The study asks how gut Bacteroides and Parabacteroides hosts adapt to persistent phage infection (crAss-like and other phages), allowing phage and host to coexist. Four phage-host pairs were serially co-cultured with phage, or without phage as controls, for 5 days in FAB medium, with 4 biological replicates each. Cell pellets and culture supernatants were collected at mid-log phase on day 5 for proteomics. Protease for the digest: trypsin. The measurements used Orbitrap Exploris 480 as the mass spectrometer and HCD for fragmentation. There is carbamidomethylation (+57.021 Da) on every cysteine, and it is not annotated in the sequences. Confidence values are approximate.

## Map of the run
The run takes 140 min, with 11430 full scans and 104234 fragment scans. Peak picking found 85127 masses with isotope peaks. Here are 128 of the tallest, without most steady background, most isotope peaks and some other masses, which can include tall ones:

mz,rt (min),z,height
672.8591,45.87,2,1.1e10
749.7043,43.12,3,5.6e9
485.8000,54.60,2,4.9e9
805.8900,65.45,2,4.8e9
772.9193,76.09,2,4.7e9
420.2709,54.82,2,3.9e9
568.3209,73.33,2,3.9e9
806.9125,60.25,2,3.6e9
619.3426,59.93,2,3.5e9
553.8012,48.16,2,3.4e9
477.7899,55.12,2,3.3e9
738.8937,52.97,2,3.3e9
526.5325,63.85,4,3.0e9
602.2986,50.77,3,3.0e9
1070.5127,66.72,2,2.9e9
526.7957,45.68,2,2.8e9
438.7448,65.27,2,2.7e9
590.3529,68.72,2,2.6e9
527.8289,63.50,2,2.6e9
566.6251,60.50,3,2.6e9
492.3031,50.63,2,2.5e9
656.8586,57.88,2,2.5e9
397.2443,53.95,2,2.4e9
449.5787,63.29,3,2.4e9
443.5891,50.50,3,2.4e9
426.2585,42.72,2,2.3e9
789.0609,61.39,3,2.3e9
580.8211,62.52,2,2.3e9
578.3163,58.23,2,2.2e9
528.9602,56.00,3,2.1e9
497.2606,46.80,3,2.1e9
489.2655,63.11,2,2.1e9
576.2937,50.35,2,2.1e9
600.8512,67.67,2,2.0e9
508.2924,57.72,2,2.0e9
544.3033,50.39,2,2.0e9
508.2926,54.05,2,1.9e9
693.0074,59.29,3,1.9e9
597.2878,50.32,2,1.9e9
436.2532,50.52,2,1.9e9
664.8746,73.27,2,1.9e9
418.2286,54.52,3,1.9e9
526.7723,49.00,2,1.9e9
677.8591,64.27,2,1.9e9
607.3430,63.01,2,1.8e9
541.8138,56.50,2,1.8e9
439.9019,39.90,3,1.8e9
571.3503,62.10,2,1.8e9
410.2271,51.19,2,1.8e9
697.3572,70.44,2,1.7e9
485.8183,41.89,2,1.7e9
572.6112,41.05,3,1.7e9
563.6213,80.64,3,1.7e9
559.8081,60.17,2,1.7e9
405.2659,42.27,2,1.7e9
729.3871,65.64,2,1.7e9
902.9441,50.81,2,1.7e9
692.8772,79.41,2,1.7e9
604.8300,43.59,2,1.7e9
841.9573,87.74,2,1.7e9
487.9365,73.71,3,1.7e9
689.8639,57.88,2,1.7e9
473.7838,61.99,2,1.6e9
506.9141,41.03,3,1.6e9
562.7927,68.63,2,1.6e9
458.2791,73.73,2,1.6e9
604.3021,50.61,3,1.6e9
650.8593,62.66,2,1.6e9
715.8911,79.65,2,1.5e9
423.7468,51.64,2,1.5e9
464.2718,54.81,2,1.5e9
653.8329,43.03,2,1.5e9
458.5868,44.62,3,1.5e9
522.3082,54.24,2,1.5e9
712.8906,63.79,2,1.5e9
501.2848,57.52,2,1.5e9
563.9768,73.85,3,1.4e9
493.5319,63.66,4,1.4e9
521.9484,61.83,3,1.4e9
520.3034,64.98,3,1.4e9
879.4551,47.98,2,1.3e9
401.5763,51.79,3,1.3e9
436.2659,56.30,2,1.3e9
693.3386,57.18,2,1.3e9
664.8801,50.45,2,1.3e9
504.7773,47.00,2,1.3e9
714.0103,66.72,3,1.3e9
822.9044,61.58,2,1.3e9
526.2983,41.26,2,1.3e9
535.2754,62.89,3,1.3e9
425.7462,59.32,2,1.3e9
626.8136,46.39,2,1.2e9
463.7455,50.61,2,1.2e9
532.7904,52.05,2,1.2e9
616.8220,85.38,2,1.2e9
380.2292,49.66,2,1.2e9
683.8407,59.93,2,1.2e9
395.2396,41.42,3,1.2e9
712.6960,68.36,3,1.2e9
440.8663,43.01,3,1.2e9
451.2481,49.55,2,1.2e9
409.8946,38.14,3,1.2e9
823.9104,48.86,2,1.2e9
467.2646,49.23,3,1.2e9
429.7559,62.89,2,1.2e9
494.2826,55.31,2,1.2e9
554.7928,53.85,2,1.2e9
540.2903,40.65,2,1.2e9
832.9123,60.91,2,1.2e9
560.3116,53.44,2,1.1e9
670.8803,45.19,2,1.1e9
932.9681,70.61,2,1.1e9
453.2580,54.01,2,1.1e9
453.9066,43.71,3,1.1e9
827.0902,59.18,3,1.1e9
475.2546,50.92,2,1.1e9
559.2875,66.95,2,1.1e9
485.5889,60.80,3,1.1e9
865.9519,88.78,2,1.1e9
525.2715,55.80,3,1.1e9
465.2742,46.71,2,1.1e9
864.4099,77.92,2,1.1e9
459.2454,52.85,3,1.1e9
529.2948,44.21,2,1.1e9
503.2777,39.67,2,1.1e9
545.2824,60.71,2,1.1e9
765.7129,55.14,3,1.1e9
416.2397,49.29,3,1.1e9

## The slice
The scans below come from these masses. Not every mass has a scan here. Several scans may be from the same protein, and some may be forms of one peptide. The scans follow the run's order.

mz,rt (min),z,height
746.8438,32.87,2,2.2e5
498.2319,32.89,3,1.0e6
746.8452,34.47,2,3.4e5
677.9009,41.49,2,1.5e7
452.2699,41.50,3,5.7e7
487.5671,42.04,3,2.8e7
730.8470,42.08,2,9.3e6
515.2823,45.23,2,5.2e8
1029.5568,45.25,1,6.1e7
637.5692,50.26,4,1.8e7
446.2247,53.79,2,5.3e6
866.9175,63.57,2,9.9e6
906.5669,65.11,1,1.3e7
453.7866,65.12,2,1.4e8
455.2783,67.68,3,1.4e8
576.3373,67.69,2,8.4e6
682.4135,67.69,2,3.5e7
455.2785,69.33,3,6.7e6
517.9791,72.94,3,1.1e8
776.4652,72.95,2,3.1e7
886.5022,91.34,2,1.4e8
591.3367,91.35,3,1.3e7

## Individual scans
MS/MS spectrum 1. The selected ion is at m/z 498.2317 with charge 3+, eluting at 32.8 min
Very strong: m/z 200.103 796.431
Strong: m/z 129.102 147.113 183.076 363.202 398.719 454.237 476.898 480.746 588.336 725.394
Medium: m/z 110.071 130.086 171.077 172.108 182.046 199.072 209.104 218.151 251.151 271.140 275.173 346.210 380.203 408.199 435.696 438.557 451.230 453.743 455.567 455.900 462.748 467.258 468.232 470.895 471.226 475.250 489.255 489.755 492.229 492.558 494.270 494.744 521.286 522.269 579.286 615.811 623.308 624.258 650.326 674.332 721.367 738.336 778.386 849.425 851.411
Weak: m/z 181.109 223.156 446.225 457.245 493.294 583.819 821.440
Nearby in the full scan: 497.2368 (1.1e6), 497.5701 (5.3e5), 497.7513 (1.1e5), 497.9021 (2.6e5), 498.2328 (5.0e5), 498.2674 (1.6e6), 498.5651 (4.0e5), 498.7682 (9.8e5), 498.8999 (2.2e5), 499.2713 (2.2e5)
Interpreted peaks: 110.071 [H immonium], 129.102 [y1-H2O], 130.086 [y1-NH3], 147.113 [y1], 199.072 [b2-CH4SO], 435.696 [b7++], 462.748 [y8-CH4SO++], 476.898 [parent-CH4SO+++], 492.229 [parent-H2O+++], 492.558 [parent-NH3+++], 494.270 [y4], 494.744 [y8++], 615.811 [y10++], 623.308 [y5], 624.258 [b5-H2O], 674.332 [y6-CH4SO], 738.336 [y6], 851.411 [y7]
Putative peptide: DM(ox)NKHIDEVM(ox)TK (prob. 90%)
Source protein: Inosine-5'-monophosphate dehydrogenase (guaB, A0A3E4KQ92, Bacteroides intestinalis)
Probably co-isolated: AQAHIEAGAK, charge 2, m/z 498.27; its peaks: 200.103 [b2], 218.151 [y2], 271.140 [b3], 275.173 [y3], 346.210 [y4], 408.199 [b4], 475.250 [y5], 521.286 [b5], 588.336 [y6], 650.326 [b6], 721.367 [b7], 725.394 [y7], 778.386 [b8], 796.431 [y8], 849.425 [b9]

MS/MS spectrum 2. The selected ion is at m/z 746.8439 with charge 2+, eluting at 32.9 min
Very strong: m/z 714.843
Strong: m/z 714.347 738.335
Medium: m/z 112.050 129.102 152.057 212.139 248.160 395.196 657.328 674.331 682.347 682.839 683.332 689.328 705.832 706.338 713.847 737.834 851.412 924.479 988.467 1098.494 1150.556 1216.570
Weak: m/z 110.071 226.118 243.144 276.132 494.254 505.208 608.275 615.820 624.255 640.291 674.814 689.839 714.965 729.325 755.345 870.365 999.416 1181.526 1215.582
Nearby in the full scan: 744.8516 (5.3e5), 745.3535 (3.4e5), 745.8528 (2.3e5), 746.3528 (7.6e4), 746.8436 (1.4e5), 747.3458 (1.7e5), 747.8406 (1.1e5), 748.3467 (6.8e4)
The same neutral mass as scan 1, at another charge and at about the same time. The peaks in common include that scan's y6, y7 and y10++.
Interpreted peaks: 110.071 [H immonium], 129.102 [y1-H2O], 248.160 [y2], 395.196 [y3], 505.208 [b4], 615.820 [y10++], 624.255 [b5-H2O], 657.328 [y11-CH4SO++], 674.331 [y6-CH4SO], 689.328 [y11++], 714.843 [parent-CH4SO++], 737.834 [parent-H2O++], 738.335 [y6], 755.345 [b6], 851.412 [y7], 870.365 [b7], 924.479 [y8-CH4SO], 988.467 [y8], 999.416 [b8], 1098.494 [b9], 1181.526 [b10-CH4SO]
Putative peptide: DM(ox)NKHIDEVM(ox)TK (prob. 99%)
Source protein: Inosine-5'-monophosphate dehydrogenase (guaB, A0A3E4KQ92, Bacteroides intestinalis)

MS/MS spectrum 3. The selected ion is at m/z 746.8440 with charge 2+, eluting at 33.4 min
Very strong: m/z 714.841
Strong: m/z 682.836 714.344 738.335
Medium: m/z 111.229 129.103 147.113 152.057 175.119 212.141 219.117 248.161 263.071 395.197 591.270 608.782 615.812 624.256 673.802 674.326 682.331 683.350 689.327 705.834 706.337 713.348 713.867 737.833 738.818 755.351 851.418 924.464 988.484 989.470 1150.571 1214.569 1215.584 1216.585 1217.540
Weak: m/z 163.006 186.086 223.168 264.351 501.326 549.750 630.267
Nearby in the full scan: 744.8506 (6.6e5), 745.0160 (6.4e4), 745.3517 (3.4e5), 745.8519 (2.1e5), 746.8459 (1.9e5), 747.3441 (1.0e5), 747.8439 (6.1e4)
The same neutral mass as scan 1, in a different charge state. Shared peaks include scan 1's y1, y6, y7 and y10++.
Interpreted peaks: 129.103 [y1-H2O], 147.113 [y1], 248.161 [y2], 263.071 [b2], 395.197 [y3], 549.750 [b9++], 615.812 [y10++], 624.256 [b5-H2O], 689.327 [y11++], 714.841 [parent-CH4SO++], 737.833 [parent-H2O++], 738.335 [y6], 755.351 [b6], 851.418 [y7], 988.484 [y8]
Putative peptide: DM(ox)NKHIDEVM(ox)TK (prob. 99%)
Source protein: Inosine-5'-monophosphate dehydrogenase (guaB, A0A3E4KQ92, Bacteroides intestinalis)

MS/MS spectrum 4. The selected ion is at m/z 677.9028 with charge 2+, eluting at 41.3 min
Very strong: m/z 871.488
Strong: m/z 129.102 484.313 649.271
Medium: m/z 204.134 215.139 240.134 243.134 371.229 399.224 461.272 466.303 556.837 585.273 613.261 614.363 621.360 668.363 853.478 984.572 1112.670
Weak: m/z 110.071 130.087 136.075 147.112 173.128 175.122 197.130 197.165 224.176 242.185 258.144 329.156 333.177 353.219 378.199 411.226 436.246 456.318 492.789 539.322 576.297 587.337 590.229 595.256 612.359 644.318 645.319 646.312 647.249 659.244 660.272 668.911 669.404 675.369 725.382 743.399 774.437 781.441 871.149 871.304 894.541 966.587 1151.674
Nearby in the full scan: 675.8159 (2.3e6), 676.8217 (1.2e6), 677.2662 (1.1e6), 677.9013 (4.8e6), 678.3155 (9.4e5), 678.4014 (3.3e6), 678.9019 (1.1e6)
Interpreted peaks: 129.102 [y1-H2O], 130.087 [y1-NH3], 147.112 [y1], 197.130 [PV internal], 204.134 [y2], 215.139 [a2], 240.134 [EK-H2O internal], 242.185 [KL internal], 243.134 [b2], 258.144 [EK internal], 333.177 [y3], 353.219 [b3-H2O], 371.229 [b3], 411.226 [PVVD internal], 436.246 [y8++], 456.318 [a4], 461.272 [y4], 466.303 [b4-H2O], 484.313 [b4], 492.789 [y9++], 539.322 [PVVDK internal], 556.837 [y10++], 576.297 [y5], 612.359 [y11-H2O++], 621.360 [y11++], 668.363 [PVVDKE internal], 675.369 [y6], 774.437 [y7], 853.478 [y8-H2O], 871.488 [y8], 984.572 [y9], 1112.670 [y10], 1151.674 [b10]
Putative peptide: IEKLPVVDKEGK (prob. 99%)
Source protein: Inosine-5'-monophosphate dehydrogenase (guaB, A0A3E4KQ92, Bacteroides intestinalis)

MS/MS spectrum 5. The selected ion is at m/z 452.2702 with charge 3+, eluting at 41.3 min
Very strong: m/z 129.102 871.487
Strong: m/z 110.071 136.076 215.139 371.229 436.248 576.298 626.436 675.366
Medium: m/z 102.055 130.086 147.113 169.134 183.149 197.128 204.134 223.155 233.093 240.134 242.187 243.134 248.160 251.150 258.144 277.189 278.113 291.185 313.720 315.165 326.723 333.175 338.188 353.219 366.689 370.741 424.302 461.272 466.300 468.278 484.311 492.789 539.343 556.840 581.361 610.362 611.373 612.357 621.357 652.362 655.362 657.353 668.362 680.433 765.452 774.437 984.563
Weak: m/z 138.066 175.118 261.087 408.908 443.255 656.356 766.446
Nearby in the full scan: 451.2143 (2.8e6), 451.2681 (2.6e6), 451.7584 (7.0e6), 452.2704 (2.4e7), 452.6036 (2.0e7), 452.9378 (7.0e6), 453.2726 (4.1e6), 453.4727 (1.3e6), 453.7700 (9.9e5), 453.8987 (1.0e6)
Same neutral mass as scan 4, in a different charge state and at about the same time. The peaks in common include scan 4's y6, y7, y8, y8++, y9, y9++, y10++ and y11++.
Interpreted peaks: 102.055 [E immonium], 129.102 [y1-H2O], 130.086 [y1-NH3], 147.113 [y1], 169.134 [PV-CO internal], 197.128 [PV internal], 204.134 [y2], 215.139 [a2], 240.134 [EK-H2O internal], 242.187 [KL internal], 243.134 [b2], 258.144 [EK internal], 291.185 [b5++], 315.165 [y3-H2O], 333.175 [y3], 338.188 [y6++], 353.219 [b3-H2O], 371.229 [b3], 436.248 [y8++], 443.255 [y4-H2O], 461.272 [y4], 466.300 [b4-H2O], 468.278 [EKLP internal], 484.311 [b4], 492.789 [y9++], 556.840 [y10++], 576.298 [y5], 581.361 [b5], 612.357 [y11-H2O++], 621.357 [y11++], 657.353 [y6-H2O], 668.362 [PVVDKE internal], 675.366 [y6], 680.433 [b6], 774.437 [y7], 871.487 [y8], 984.563 [y9]
Putative peptide: IEKLPVVDKEGK (prob. 99%)
Source protein: Inosine-5'-monophosphate dehydrogenase (guaB, A0A3E4KQ92, Bacteroides intestinalis)

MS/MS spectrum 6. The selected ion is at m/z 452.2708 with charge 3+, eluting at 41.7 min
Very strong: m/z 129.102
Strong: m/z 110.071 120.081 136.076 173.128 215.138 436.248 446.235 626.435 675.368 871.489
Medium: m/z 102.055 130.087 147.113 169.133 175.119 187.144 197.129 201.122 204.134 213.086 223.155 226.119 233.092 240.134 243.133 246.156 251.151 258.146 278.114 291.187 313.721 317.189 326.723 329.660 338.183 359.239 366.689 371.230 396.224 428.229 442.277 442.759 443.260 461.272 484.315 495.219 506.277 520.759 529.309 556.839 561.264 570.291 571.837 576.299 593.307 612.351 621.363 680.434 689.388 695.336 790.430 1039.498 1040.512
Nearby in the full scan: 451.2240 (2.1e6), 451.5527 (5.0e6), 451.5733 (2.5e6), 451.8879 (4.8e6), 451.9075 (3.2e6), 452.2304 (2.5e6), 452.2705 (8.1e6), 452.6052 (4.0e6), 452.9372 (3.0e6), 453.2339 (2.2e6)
The same neutral mass as scan 4, in a different charge state and at about the same time. Shared peaks include that scan's y2, y4, y5, y6, y8, y8++, y10++ and y11++.
Interpreted peaks: 102.055 [E immonium], 129.102 [y1-H2O], 130.087 [y1-NH3], 147.113 [y1], 204.134 [y2], 215.138 [a2], 243.133 [b2], 291.187 [b5++], 338.183 [y6++], 371.230 [b3], 436.248 [y8++], 443.260 [y4-H2O], 461.272 [y4], 484.315 [b4], 556.839 [y10++], 576.299 [y5], 612.351 [y11-H2O++], 621.363 [y11++], 675.368 [y6], 680.434 [b6], 871.489 [y8]
Putative peptide: IEKLPVVDKEGK (prob. 99%)
Source protein: Inosine-5'-monophosphate dehydrogenase (guaB, A0A3E4KQ92, Bacteroides intestinalis)

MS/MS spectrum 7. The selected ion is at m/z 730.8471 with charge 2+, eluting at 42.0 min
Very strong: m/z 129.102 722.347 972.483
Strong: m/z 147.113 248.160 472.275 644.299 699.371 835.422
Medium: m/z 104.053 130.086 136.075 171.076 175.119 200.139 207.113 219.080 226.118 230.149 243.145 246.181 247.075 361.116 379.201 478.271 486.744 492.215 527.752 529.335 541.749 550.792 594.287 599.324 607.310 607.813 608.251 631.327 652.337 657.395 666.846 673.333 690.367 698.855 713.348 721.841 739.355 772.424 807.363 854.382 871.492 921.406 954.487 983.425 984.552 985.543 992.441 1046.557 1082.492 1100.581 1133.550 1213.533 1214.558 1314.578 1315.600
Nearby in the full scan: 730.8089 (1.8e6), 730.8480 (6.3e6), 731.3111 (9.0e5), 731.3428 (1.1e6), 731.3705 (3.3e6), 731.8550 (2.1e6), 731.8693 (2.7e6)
Compared with scan 3, the neutral mass is about 31.99 Da lighter. Recurring here: that scan's y1 and y2. Shifted by that mass, divided by the ion's charge: that scan's y11++ to 673.333.
Interpreted peaks: 104.053 [M immonium], 129.102 [y1-H2O], 130.086 [y1-NH3], 147.113 [y1], 219.080 [a2], 230.149 [y2-H2O], 243.145 [NK internal], 247.075 [b2], 248.160 [y2], 361.116 [b3], 379.201 [y3], 478.271 [y4], 486.744 [y8++], 492.215 [b8++], 541.749 [b9++], 550.792 [y9++], 607.310 [y5], 607.813 [y10++], 673.333 [y11++], 721.841 [parent-H2O++], 739.355 [b6], 835.422 [y7], 854.382 [b7], 972.483 [y8], 983.425 [b8], 1082.492 [b9], 1100.581 [y9], 1213.533 [b10], 1314.578 [b11]
Putative peptide: DMNKHIDEVMTK (prob. 99%)
Source protein: Inosine-5'-monophosphate dehydrogenase (guaB, A0A3E4KQ92, Bacteroides intestinalis)
Probably co-isolated: EAKDM(ox)VDGAPSVVK, charge 2, m/z 731.37; its peaks: 246.181 [y2], 529.335 [y5], 657.395 [y7], 772.424 [y8], 871.492 [y9], 1133.550 [y11]

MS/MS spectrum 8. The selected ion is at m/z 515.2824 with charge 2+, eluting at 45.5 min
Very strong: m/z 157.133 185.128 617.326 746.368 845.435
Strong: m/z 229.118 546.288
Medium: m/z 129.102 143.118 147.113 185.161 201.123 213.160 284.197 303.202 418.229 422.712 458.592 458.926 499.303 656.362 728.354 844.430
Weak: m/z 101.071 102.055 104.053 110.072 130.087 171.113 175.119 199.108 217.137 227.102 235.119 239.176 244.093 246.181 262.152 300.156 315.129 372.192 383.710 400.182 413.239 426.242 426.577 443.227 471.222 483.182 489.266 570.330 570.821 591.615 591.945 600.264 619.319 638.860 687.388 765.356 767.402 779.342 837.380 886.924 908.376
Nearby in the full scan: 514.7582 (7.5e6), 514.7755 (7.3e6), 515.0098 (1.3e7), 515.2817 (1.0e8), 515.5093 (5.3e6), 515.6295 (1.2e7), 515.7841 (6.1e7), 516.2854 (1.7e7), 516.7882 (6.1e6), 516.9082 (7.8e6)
Interpreted peaks: 102.055 [E immonium], 129.102 [y1-H2O], 130.087 [y1-NH3], 147.113 [y1], 157.133 [a2], 185.128 [b2], 201.123 [VE-CO internal], 213.160 [LV internal], 229.118 [VE internal], 244.093 [GAD internal], 246.181 [y2], 284.197 [b3], 300.156 [VEA internal], 303.202 [y3], 315.129 [AGAD internal], 413.239 [b4], 418.229 [y4], 489.266 [y5], 546.288 [y6], 617.326 [y7], 728.354 [y8-H2O], 746.368 [y8], 845.435 [y9]
Putative peptide: ALVEAGADGVK (prob. 99%)
Source protein: Inosine-5'-monophosphate dehydrogenase (guaB, A0A3E4KQ92, Bacteroides intestinalis)

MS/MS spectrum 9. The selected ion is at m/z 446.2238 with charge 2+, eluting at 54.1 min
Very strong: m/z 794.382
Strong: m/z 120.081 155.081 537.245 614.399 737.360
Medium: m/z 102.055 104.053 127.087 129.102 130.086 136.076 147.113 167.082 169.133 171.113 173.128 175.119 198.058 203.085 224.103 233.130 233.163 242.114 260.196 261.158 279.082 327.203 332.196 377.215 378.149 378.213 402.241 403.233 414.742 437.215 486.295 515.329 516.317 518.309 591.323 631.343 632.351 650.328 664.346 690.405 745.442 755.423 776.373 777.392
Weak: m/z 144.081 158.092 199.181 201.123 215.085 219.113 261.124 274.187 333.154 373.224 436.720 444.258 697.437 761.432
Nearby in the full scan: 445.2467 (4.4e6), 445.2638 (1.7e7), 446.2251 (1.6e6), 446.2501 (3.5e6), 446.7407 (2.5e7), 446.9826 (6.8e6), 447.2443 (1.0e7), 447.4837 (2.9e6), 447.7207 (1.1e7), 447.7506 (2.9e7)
Interpreted peaks: 127.087 [a2], 155.081 [b2], 158.092 [y1-NH3], 175.119 [y1], 224.103 [b3-H2O], 242.114 [b3], 377.215 [y3], 437.215 [parent-H2O++], 537.245 [y4], 650.328 [y5], 737.360 [y6], 776.373 [y7-H2O], 794.382 [y7]
Putative peptide: PGSICTTR (prob. 99%)
Source protein: Inosine-5'-monophosphate dehydrogenase (guaB, A0A3E4KQ92, Bacteroides intestinalis)

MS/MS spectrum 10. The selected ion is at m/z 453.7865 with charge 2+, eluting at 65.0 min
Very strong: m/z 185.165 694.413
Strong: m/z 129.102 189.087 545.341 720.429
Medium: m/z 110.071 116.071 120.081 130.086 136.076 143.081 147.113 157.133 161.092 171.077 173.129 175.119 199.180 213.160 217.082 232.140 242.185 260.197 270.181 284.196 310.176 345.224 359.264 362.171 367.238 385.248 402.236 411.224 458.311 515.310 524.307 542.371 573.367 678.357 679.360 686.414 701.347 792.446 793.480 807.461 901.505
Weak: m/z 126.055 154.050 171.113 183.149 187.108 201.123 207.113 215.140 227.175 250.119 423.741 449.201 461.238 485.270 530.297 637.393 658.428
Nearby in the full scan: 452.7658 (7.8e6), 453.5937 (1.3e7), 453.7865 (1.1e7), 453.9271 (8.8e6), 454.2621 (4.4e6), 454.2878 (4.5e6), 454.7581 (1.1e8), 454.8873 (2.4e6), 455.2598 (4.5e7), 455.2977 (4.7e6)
Interpreted peaks: 129.102 [y1-H2O], 130.086 [y1-NH3], 136.076 [Y immonium], 147.113 [y1], 185.165 [a2], 213.160 [b2], 242.185 [a3], 270.181 [b3], 284.196 [GLI internal], 310.176 [y2], 411.224 [y3], 524.307 [y4], 637.393 [y5], 694.413 [y6], 793.480 [y7]
Putative peptide: LVGLITYK (prob. 99%)
Source protein: Inosine-5'-monophosphate dehydrogenase (guaB, A0A3E4KQ92, Bacteroides intestinalis)
Probably co-isolated: SELKDQLSLLGR, charge 3, m/z 453.59; its peaks: 175.119 [y1], 217.082 [b2], 232.140 [y2], 345.224 [y3], 458.311 [y4], 545.341 [y5], 658.428 [y6], 701.347 [b6], 901.505 [y8]

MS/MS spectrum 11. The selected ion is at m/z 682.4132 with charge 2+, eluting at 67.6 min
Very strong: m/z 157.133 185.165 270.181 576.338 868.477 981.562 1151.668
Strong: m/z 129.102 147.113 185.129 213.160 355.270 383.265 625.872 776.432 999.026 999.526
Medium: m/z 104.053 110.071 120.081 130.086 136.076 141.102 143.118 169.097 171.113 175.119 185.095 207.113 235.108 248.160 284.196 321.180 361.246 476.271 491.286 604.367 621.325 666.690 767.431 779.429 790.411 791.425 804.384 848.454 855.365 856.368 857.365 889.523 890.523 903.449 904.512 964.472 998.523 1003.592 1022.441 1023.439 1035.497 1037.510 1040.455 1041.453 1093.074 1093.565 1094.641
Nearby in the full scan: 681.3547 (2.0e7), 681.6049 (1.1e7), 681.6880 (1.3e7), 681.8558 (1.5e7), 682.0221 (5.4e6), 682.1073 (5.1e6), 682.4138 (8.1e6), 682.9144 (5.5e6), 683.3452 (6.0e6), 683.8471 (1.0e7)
Relative to scan 10, the neutral mass is about 457.25 Da heavier. Recurring here: that scan's b2, b3 and y1. Shifted by that mass: that scan's y2 to 767.431 (y6 here), y3 to 868.477 (y7 here), y4 to 981.562 (y8 here), y5 to 1094.641 (y9 here), y6 to 1151.668 (y10 here).
Interpreted peaks: 129.102 [y1-H2O], 130.086 [y1-NH3], 136.076 [Y immonium], 143.118 [GL-CO internal], 147.113 [y1], 171.113 [GL internal], 185.165 [a2], 213.160 [b2], 248.160 [y2], 270.181 [b3], 284.196 [GLI internal], 355.270 [a4], 361.246 [y3], 383.265 [b4], 476.271 [y4], 491.286 [y8++], 576.338 [y10++], 604.367 [y5], 625.872 [y11++], 767.431 [y6], 868.477 [y7], 981.562 [y8], 1003.592 [b9], 1094.641 [y9], 1151.668 [y10]
Putative peptide: LVGLITYKDITK (prob. 99%)
Source protein: Inosine-5'-monophosphate dehydrogenase (guaB, A0A3E4KQ92, Bacteroides intestinalis)

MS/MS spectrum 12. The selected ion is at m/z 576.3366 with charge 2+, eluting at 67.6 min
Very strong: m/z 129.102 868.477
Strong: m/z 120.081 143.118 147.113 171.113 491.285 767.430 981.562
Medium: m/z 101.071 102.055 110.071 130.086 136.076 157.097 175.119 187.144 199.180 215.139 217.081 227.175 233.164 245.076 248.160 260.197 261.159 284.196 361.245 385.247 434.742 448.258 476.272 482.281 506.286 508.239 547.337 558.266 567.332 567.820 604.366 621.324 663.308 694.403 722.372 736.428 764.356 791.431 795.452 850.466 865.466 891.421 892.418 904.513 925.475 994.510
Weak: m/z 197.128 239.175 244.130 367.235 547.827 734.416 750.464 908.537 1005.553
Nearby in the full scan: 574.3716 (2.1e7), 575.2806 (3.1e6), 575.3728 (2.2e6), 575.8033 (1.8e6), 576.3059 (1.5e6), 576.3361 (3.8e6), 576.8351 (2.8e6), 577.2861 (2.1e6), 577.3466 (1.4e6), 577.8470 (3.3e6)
Relative to scan 11, this peptide measures about 212.15 Da lighter. The two peak together, so the shorter may have broken off the longer in the ion source. The peaks in common include scan 11's y2, y3, y4, y5, y6, y7, y8 and y8++. Moved by the same mass: scan 11's b4 to 171.113 (b2 here), b9 to 791.431 (b7 here).
Interpreted peaks: 129.102 [y1-H2O], 130.086 [y1-NH3], 136.076 [Y immonium], 143.118 [a2], 147.113 [y1], 171.113 [b2], 187.144 [IT-CO internal], 197.128 [IT-H2O internal], 199.180 [LI-CO internal], 215.139 [IT internal], 227.175 [LI internal], 244.130 [KD internal], 248.160 [y2], 284.196 [b3], 361.245 [y3], 367.235 [b4-H2O], 385.247 [b4], 434.742 [y7++], 476.272 [y4], 482.281 [y8-H2O++], 491.285 [y8++], 508.239 [TYKD internal], 547.827 [y9++], 567.332 [parent-H2O++], 567.820 [parent-NH3++], 604.366 [y5], 767.430 [y6], 791.431 [b7], 850.466 [y7-H2O], 868.477 [y7], 904.513 [b8], 981.562 [y8], 1005.553 [b9]
Putative peptide: GLITYKDITK (prob. 99%)
Source protein: Inosine-5'-monophosphate dehydrogenase (guaB, A0A3E4KQ92, Bacteroides intestinalis)

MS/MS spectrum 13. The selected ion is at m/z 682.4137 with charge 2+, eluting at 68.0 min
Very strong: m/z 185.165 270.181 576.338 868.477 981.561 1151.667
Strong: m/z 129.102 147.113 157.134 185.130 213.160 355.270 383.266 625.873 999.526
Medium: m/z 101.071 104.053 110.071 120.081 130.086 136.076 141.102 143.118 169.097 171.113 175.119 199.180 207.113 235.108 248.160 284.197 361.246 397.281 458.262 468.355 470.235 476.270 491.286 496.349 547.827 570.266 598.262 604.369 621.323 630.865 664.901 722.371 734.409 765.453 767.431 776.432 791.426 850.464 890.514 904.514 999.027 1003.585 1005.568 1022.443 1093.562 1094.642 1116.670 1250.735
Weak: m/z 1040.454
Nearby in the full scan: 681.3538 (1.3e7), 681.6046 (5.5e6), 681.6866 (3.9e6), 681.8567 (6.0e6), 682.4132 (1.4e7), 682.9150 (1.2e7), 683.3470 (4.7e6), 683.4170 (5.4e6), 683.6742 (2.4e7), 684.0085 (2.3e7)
Same precursor as scan 11 and at about the same time. Shared peaks include that scan's y6, y7, y8, y8++, y9, y10, y10++ and y11++.
Interpreted peaks: 129.102 [y1-H2O], 130.086 [y1-NH3], 136.076 [Y immonium], 143.118 [GL-CO internal], 147.113 [y1], 171.113 [GL internal], 185.165 [a2], 213.160 [b2], 248.160 [y2], 270.181 [b3], 284.197 [GLI internal], 355.270 [a4], 361.246 [y3], 383.266 [b4], 458.262 [y4-H2O], 468.355 [a5], 476.270 [y4], 491.286 [y8++], 496.349 [b5], 547.827 [y9++], 576.338 [y10++], 604.369 [y5], 625.873 [y11++], 767.431 [y6], 850.464 [y7-H2O], 868.477 [y7], 981.561 [y8], 1003.585 [b9], 1094.642 [y9], 1116.670 [b10], 1151.667 [y10], 1250.735 [y11]
Putative peptide: LVGLITYKDITK (prob. 99%)
Source protein: Inosine-5'-monophosphate dehydrogenase (guaB, A0A3E4KQ92, Bacteroides intestinalis)

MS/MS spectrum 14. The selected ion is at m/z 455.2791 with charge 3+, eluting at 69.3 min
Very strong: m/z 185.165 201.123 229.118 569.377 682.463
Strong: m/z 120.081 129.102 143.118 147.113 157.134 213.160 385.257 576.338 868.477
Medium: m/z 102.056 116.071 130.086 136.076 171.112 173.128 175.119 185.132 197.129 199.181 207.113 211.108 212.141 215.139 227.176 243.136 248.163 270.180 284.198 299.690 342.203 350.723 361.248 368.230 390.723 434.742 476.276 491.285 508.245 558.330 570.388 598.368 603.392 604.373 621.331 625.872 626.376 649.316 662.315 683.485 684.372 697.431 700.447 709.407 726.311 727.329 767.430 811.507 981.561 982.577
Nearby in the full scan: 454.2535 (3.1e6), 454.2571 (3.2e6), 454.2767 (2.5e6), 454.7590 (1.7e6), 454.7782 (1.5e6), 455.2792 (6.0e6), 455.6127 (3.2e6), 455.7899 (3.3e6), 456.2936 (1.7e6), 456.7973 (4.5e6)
The same neutral mass as scan 13, in a different charge state. Shared peaks include that scan's y4, y5, y6, y7, y8, y8++, y10++ and y11++.
Interpreted peaks: 116.071 [y2-NH3++], 129.102 [y1-H2O], 130.086 [y1-NH3], 136.076 [Y immonium], 147.113 [y1], 185.165 [a2], 213.160 [b2], 248.163 [y2], 270.180 [b3], 284.198 [GLI internal], 361.248 [y3], 434.742 [y7++], 476.276 [y4], 491.285 [y8++], 576.338 [y10++], 604.373 [y5], 625.872 [y11++], 626.376 [y11++ iso1], 767.430 [y6], 868.477 [y7], 981.561 [y8]
Putative peptide: LVGLITYKDITK (prob. 99%)
Source protein: Inosine-5'-monophosphate dehydrogenase (guaB, A0A3E4KQ92, Bacteroides intestinalis)

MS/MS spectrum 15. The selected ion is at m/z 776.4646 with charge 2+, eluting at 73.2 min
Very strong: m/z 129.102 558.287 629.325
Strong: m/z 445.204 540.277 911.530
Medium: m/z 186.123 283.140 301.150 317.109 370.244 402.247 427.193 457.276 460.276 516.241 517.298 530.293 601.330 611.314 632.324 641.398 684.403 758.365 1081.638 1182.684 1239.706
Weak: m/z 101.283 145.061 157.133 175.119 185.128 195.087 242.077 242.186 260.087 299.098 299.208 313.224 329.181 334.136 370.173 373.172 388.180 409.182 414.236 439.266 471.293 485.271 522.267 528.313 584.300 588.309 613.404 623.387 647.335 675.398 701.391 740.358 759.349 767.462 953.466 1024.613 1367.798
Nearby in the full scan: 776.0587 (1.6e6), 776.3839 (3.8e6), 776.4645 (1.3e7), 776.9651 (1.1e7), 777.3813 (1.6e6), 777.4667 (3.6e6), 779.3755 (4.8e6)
Interpreted peaks: 157.133 [a2], 175.119 [y1], 185.128 [b2], 299.208 [LKG internal], 313.224 [b3], 329.181 [GTGI internal], 370.244 [b4], 402.247 [y4], 471.293 [b5], 528.313 [b6], 588.309 [y6], 613.404 [a7], 623.387 [b7-H2O], 641.398 [b7], 675.398 [y14-H2O++], 684.403 [y14++], 701.391 [y7], 767.462 [parent-H2O++], 911.530 [y9], 1024.613 [y10], 1081.638 [y11], 1182.684 [y12], 1239.706 [y13], 1367.798 [y14]
Putative peptide: ALKGTGIPLIADGGLR (prob. 99%)
Source protein: Inosine-5'-monophosphate dehydrogenase (guaB, A0A3E4KQ92, Bacteroides intestinalis)

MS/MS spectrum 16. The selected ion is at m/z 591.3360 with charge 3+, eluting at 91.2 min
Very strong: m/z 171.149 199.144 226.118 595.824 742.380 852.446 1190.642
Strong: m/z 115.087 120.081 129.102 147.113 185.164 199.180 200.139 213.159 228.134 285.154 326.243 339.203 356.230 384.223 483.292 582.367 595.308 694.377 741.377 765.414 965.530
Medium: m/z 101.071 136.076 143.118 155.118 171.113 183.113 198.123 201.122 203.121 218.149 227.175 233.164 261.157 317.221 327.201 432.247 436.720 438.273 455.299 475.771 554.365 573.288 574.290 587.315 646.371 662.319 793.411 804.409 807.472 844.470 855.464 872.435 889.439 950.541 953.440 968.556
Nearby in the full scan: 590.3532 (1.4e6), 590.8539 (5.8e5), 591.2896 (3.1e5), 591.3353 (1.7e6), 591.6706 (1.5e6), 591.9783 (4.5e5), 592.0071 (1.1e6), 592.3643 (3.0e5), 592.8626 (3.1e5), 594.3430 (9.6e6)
Interpreted peaks: 101.071 [Q immonium], 129.102 [y1-H2O], 136.076 [Y immonium], 143.118 [VA-CO internal], 147.113 [y1], 171.113 [VA internal], 171.149 [a2], 198.123 [PQ-CO internal], 199.144 [b2], 200.139 [y2-H2O], 201.122 [y2-NH3], 218.149 [y2], 226.118 [PQ internal], 228.134 [VAG internal], 285.154 [AGVG internal], 317.221 [y3], 327.201 [b4], 339.203 [PQL internal], 432.247 [y4], 438.273 [VPQL internal], 455.299 [a6], 483.292 [b6], 554.365 [a7], 582.367 [b7], 587.315 [y11-NH3++], 595.308 [y5], 595.824 [y11++], 694.377 [y6], 765.414 [y7], 807.472 [b9], 852.446 [y8], 965.530 [y9], 1190.642 [y11]
Putative peptide: VVAGVGVPQLSAVYDVAK (prob. 99%)
Source protein: Inosine-5'-monophosphate dehydrogenase (guaB, A0A3E4KQ92, Bacteroides intestinalis)

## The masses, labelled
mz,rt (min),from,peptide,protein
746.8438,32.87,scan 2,DM(ox)NKHIDEVM(ox)TK,guaB
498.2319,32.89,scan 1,DM(ox)NKHIDEVM(ox)TK,guaB
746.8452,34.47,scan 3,DM(ox)NKHIDEVM(ox)TK,guaB
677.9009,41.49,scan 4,IEKLPVVDKEGK,guaB
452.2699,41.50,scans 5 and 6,IEKLPVVDKEGK,guaB
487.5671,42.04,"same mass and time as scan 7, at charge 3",DMNKHIDEVMTK,guaB
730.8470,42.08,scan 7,DMNKHIDEVMTK,guaB
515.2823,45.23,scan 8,ALVEAGADGVK,guaB
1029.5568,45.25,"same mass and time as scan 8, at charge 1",ALVEAGADGVK,guaB
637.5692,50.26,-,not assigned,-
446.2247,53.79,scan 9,PGSICTTR,guaB
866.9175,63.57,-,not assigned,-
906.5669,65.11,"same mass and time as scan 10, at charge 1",LVGLITYK,guaB
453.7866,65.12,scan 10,LVGLITYK,guaB
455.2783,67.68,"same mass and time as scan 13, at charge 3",LVGLITYKDITK,guaB
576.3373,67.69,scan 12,GLITYKDITK,guaB
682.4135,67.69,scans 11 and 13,LVGLITYKDITK,guaB
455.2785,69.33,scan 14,LVGLITYKDITK,guaB
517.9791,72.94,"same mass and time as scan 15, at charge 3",ALKGTGIPLIADGGLR,guaB
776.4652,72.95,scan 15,ALKGTGIPLIADGGLR,guaB
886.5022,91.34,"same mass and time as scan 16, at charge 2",VVAGVGVPQLSAVYDVAK,guaB
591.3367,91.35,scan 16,VVAGVGVPQLSAVYDVAK,guaB

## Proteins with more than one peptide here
- Scans 1, 2, 3, 4, 5, 6, 7, 8, 9, 10, 11, 12, 13, 14, 15 and 16: 9 peptides of Inosine-5'-monophosphate dehydrogenase (guaB, A0A3E4KQ92, Bacteroides intestinalis). These scans cover residues 148-159, 183-206, 289-299 and 304-345 of its 491 residues.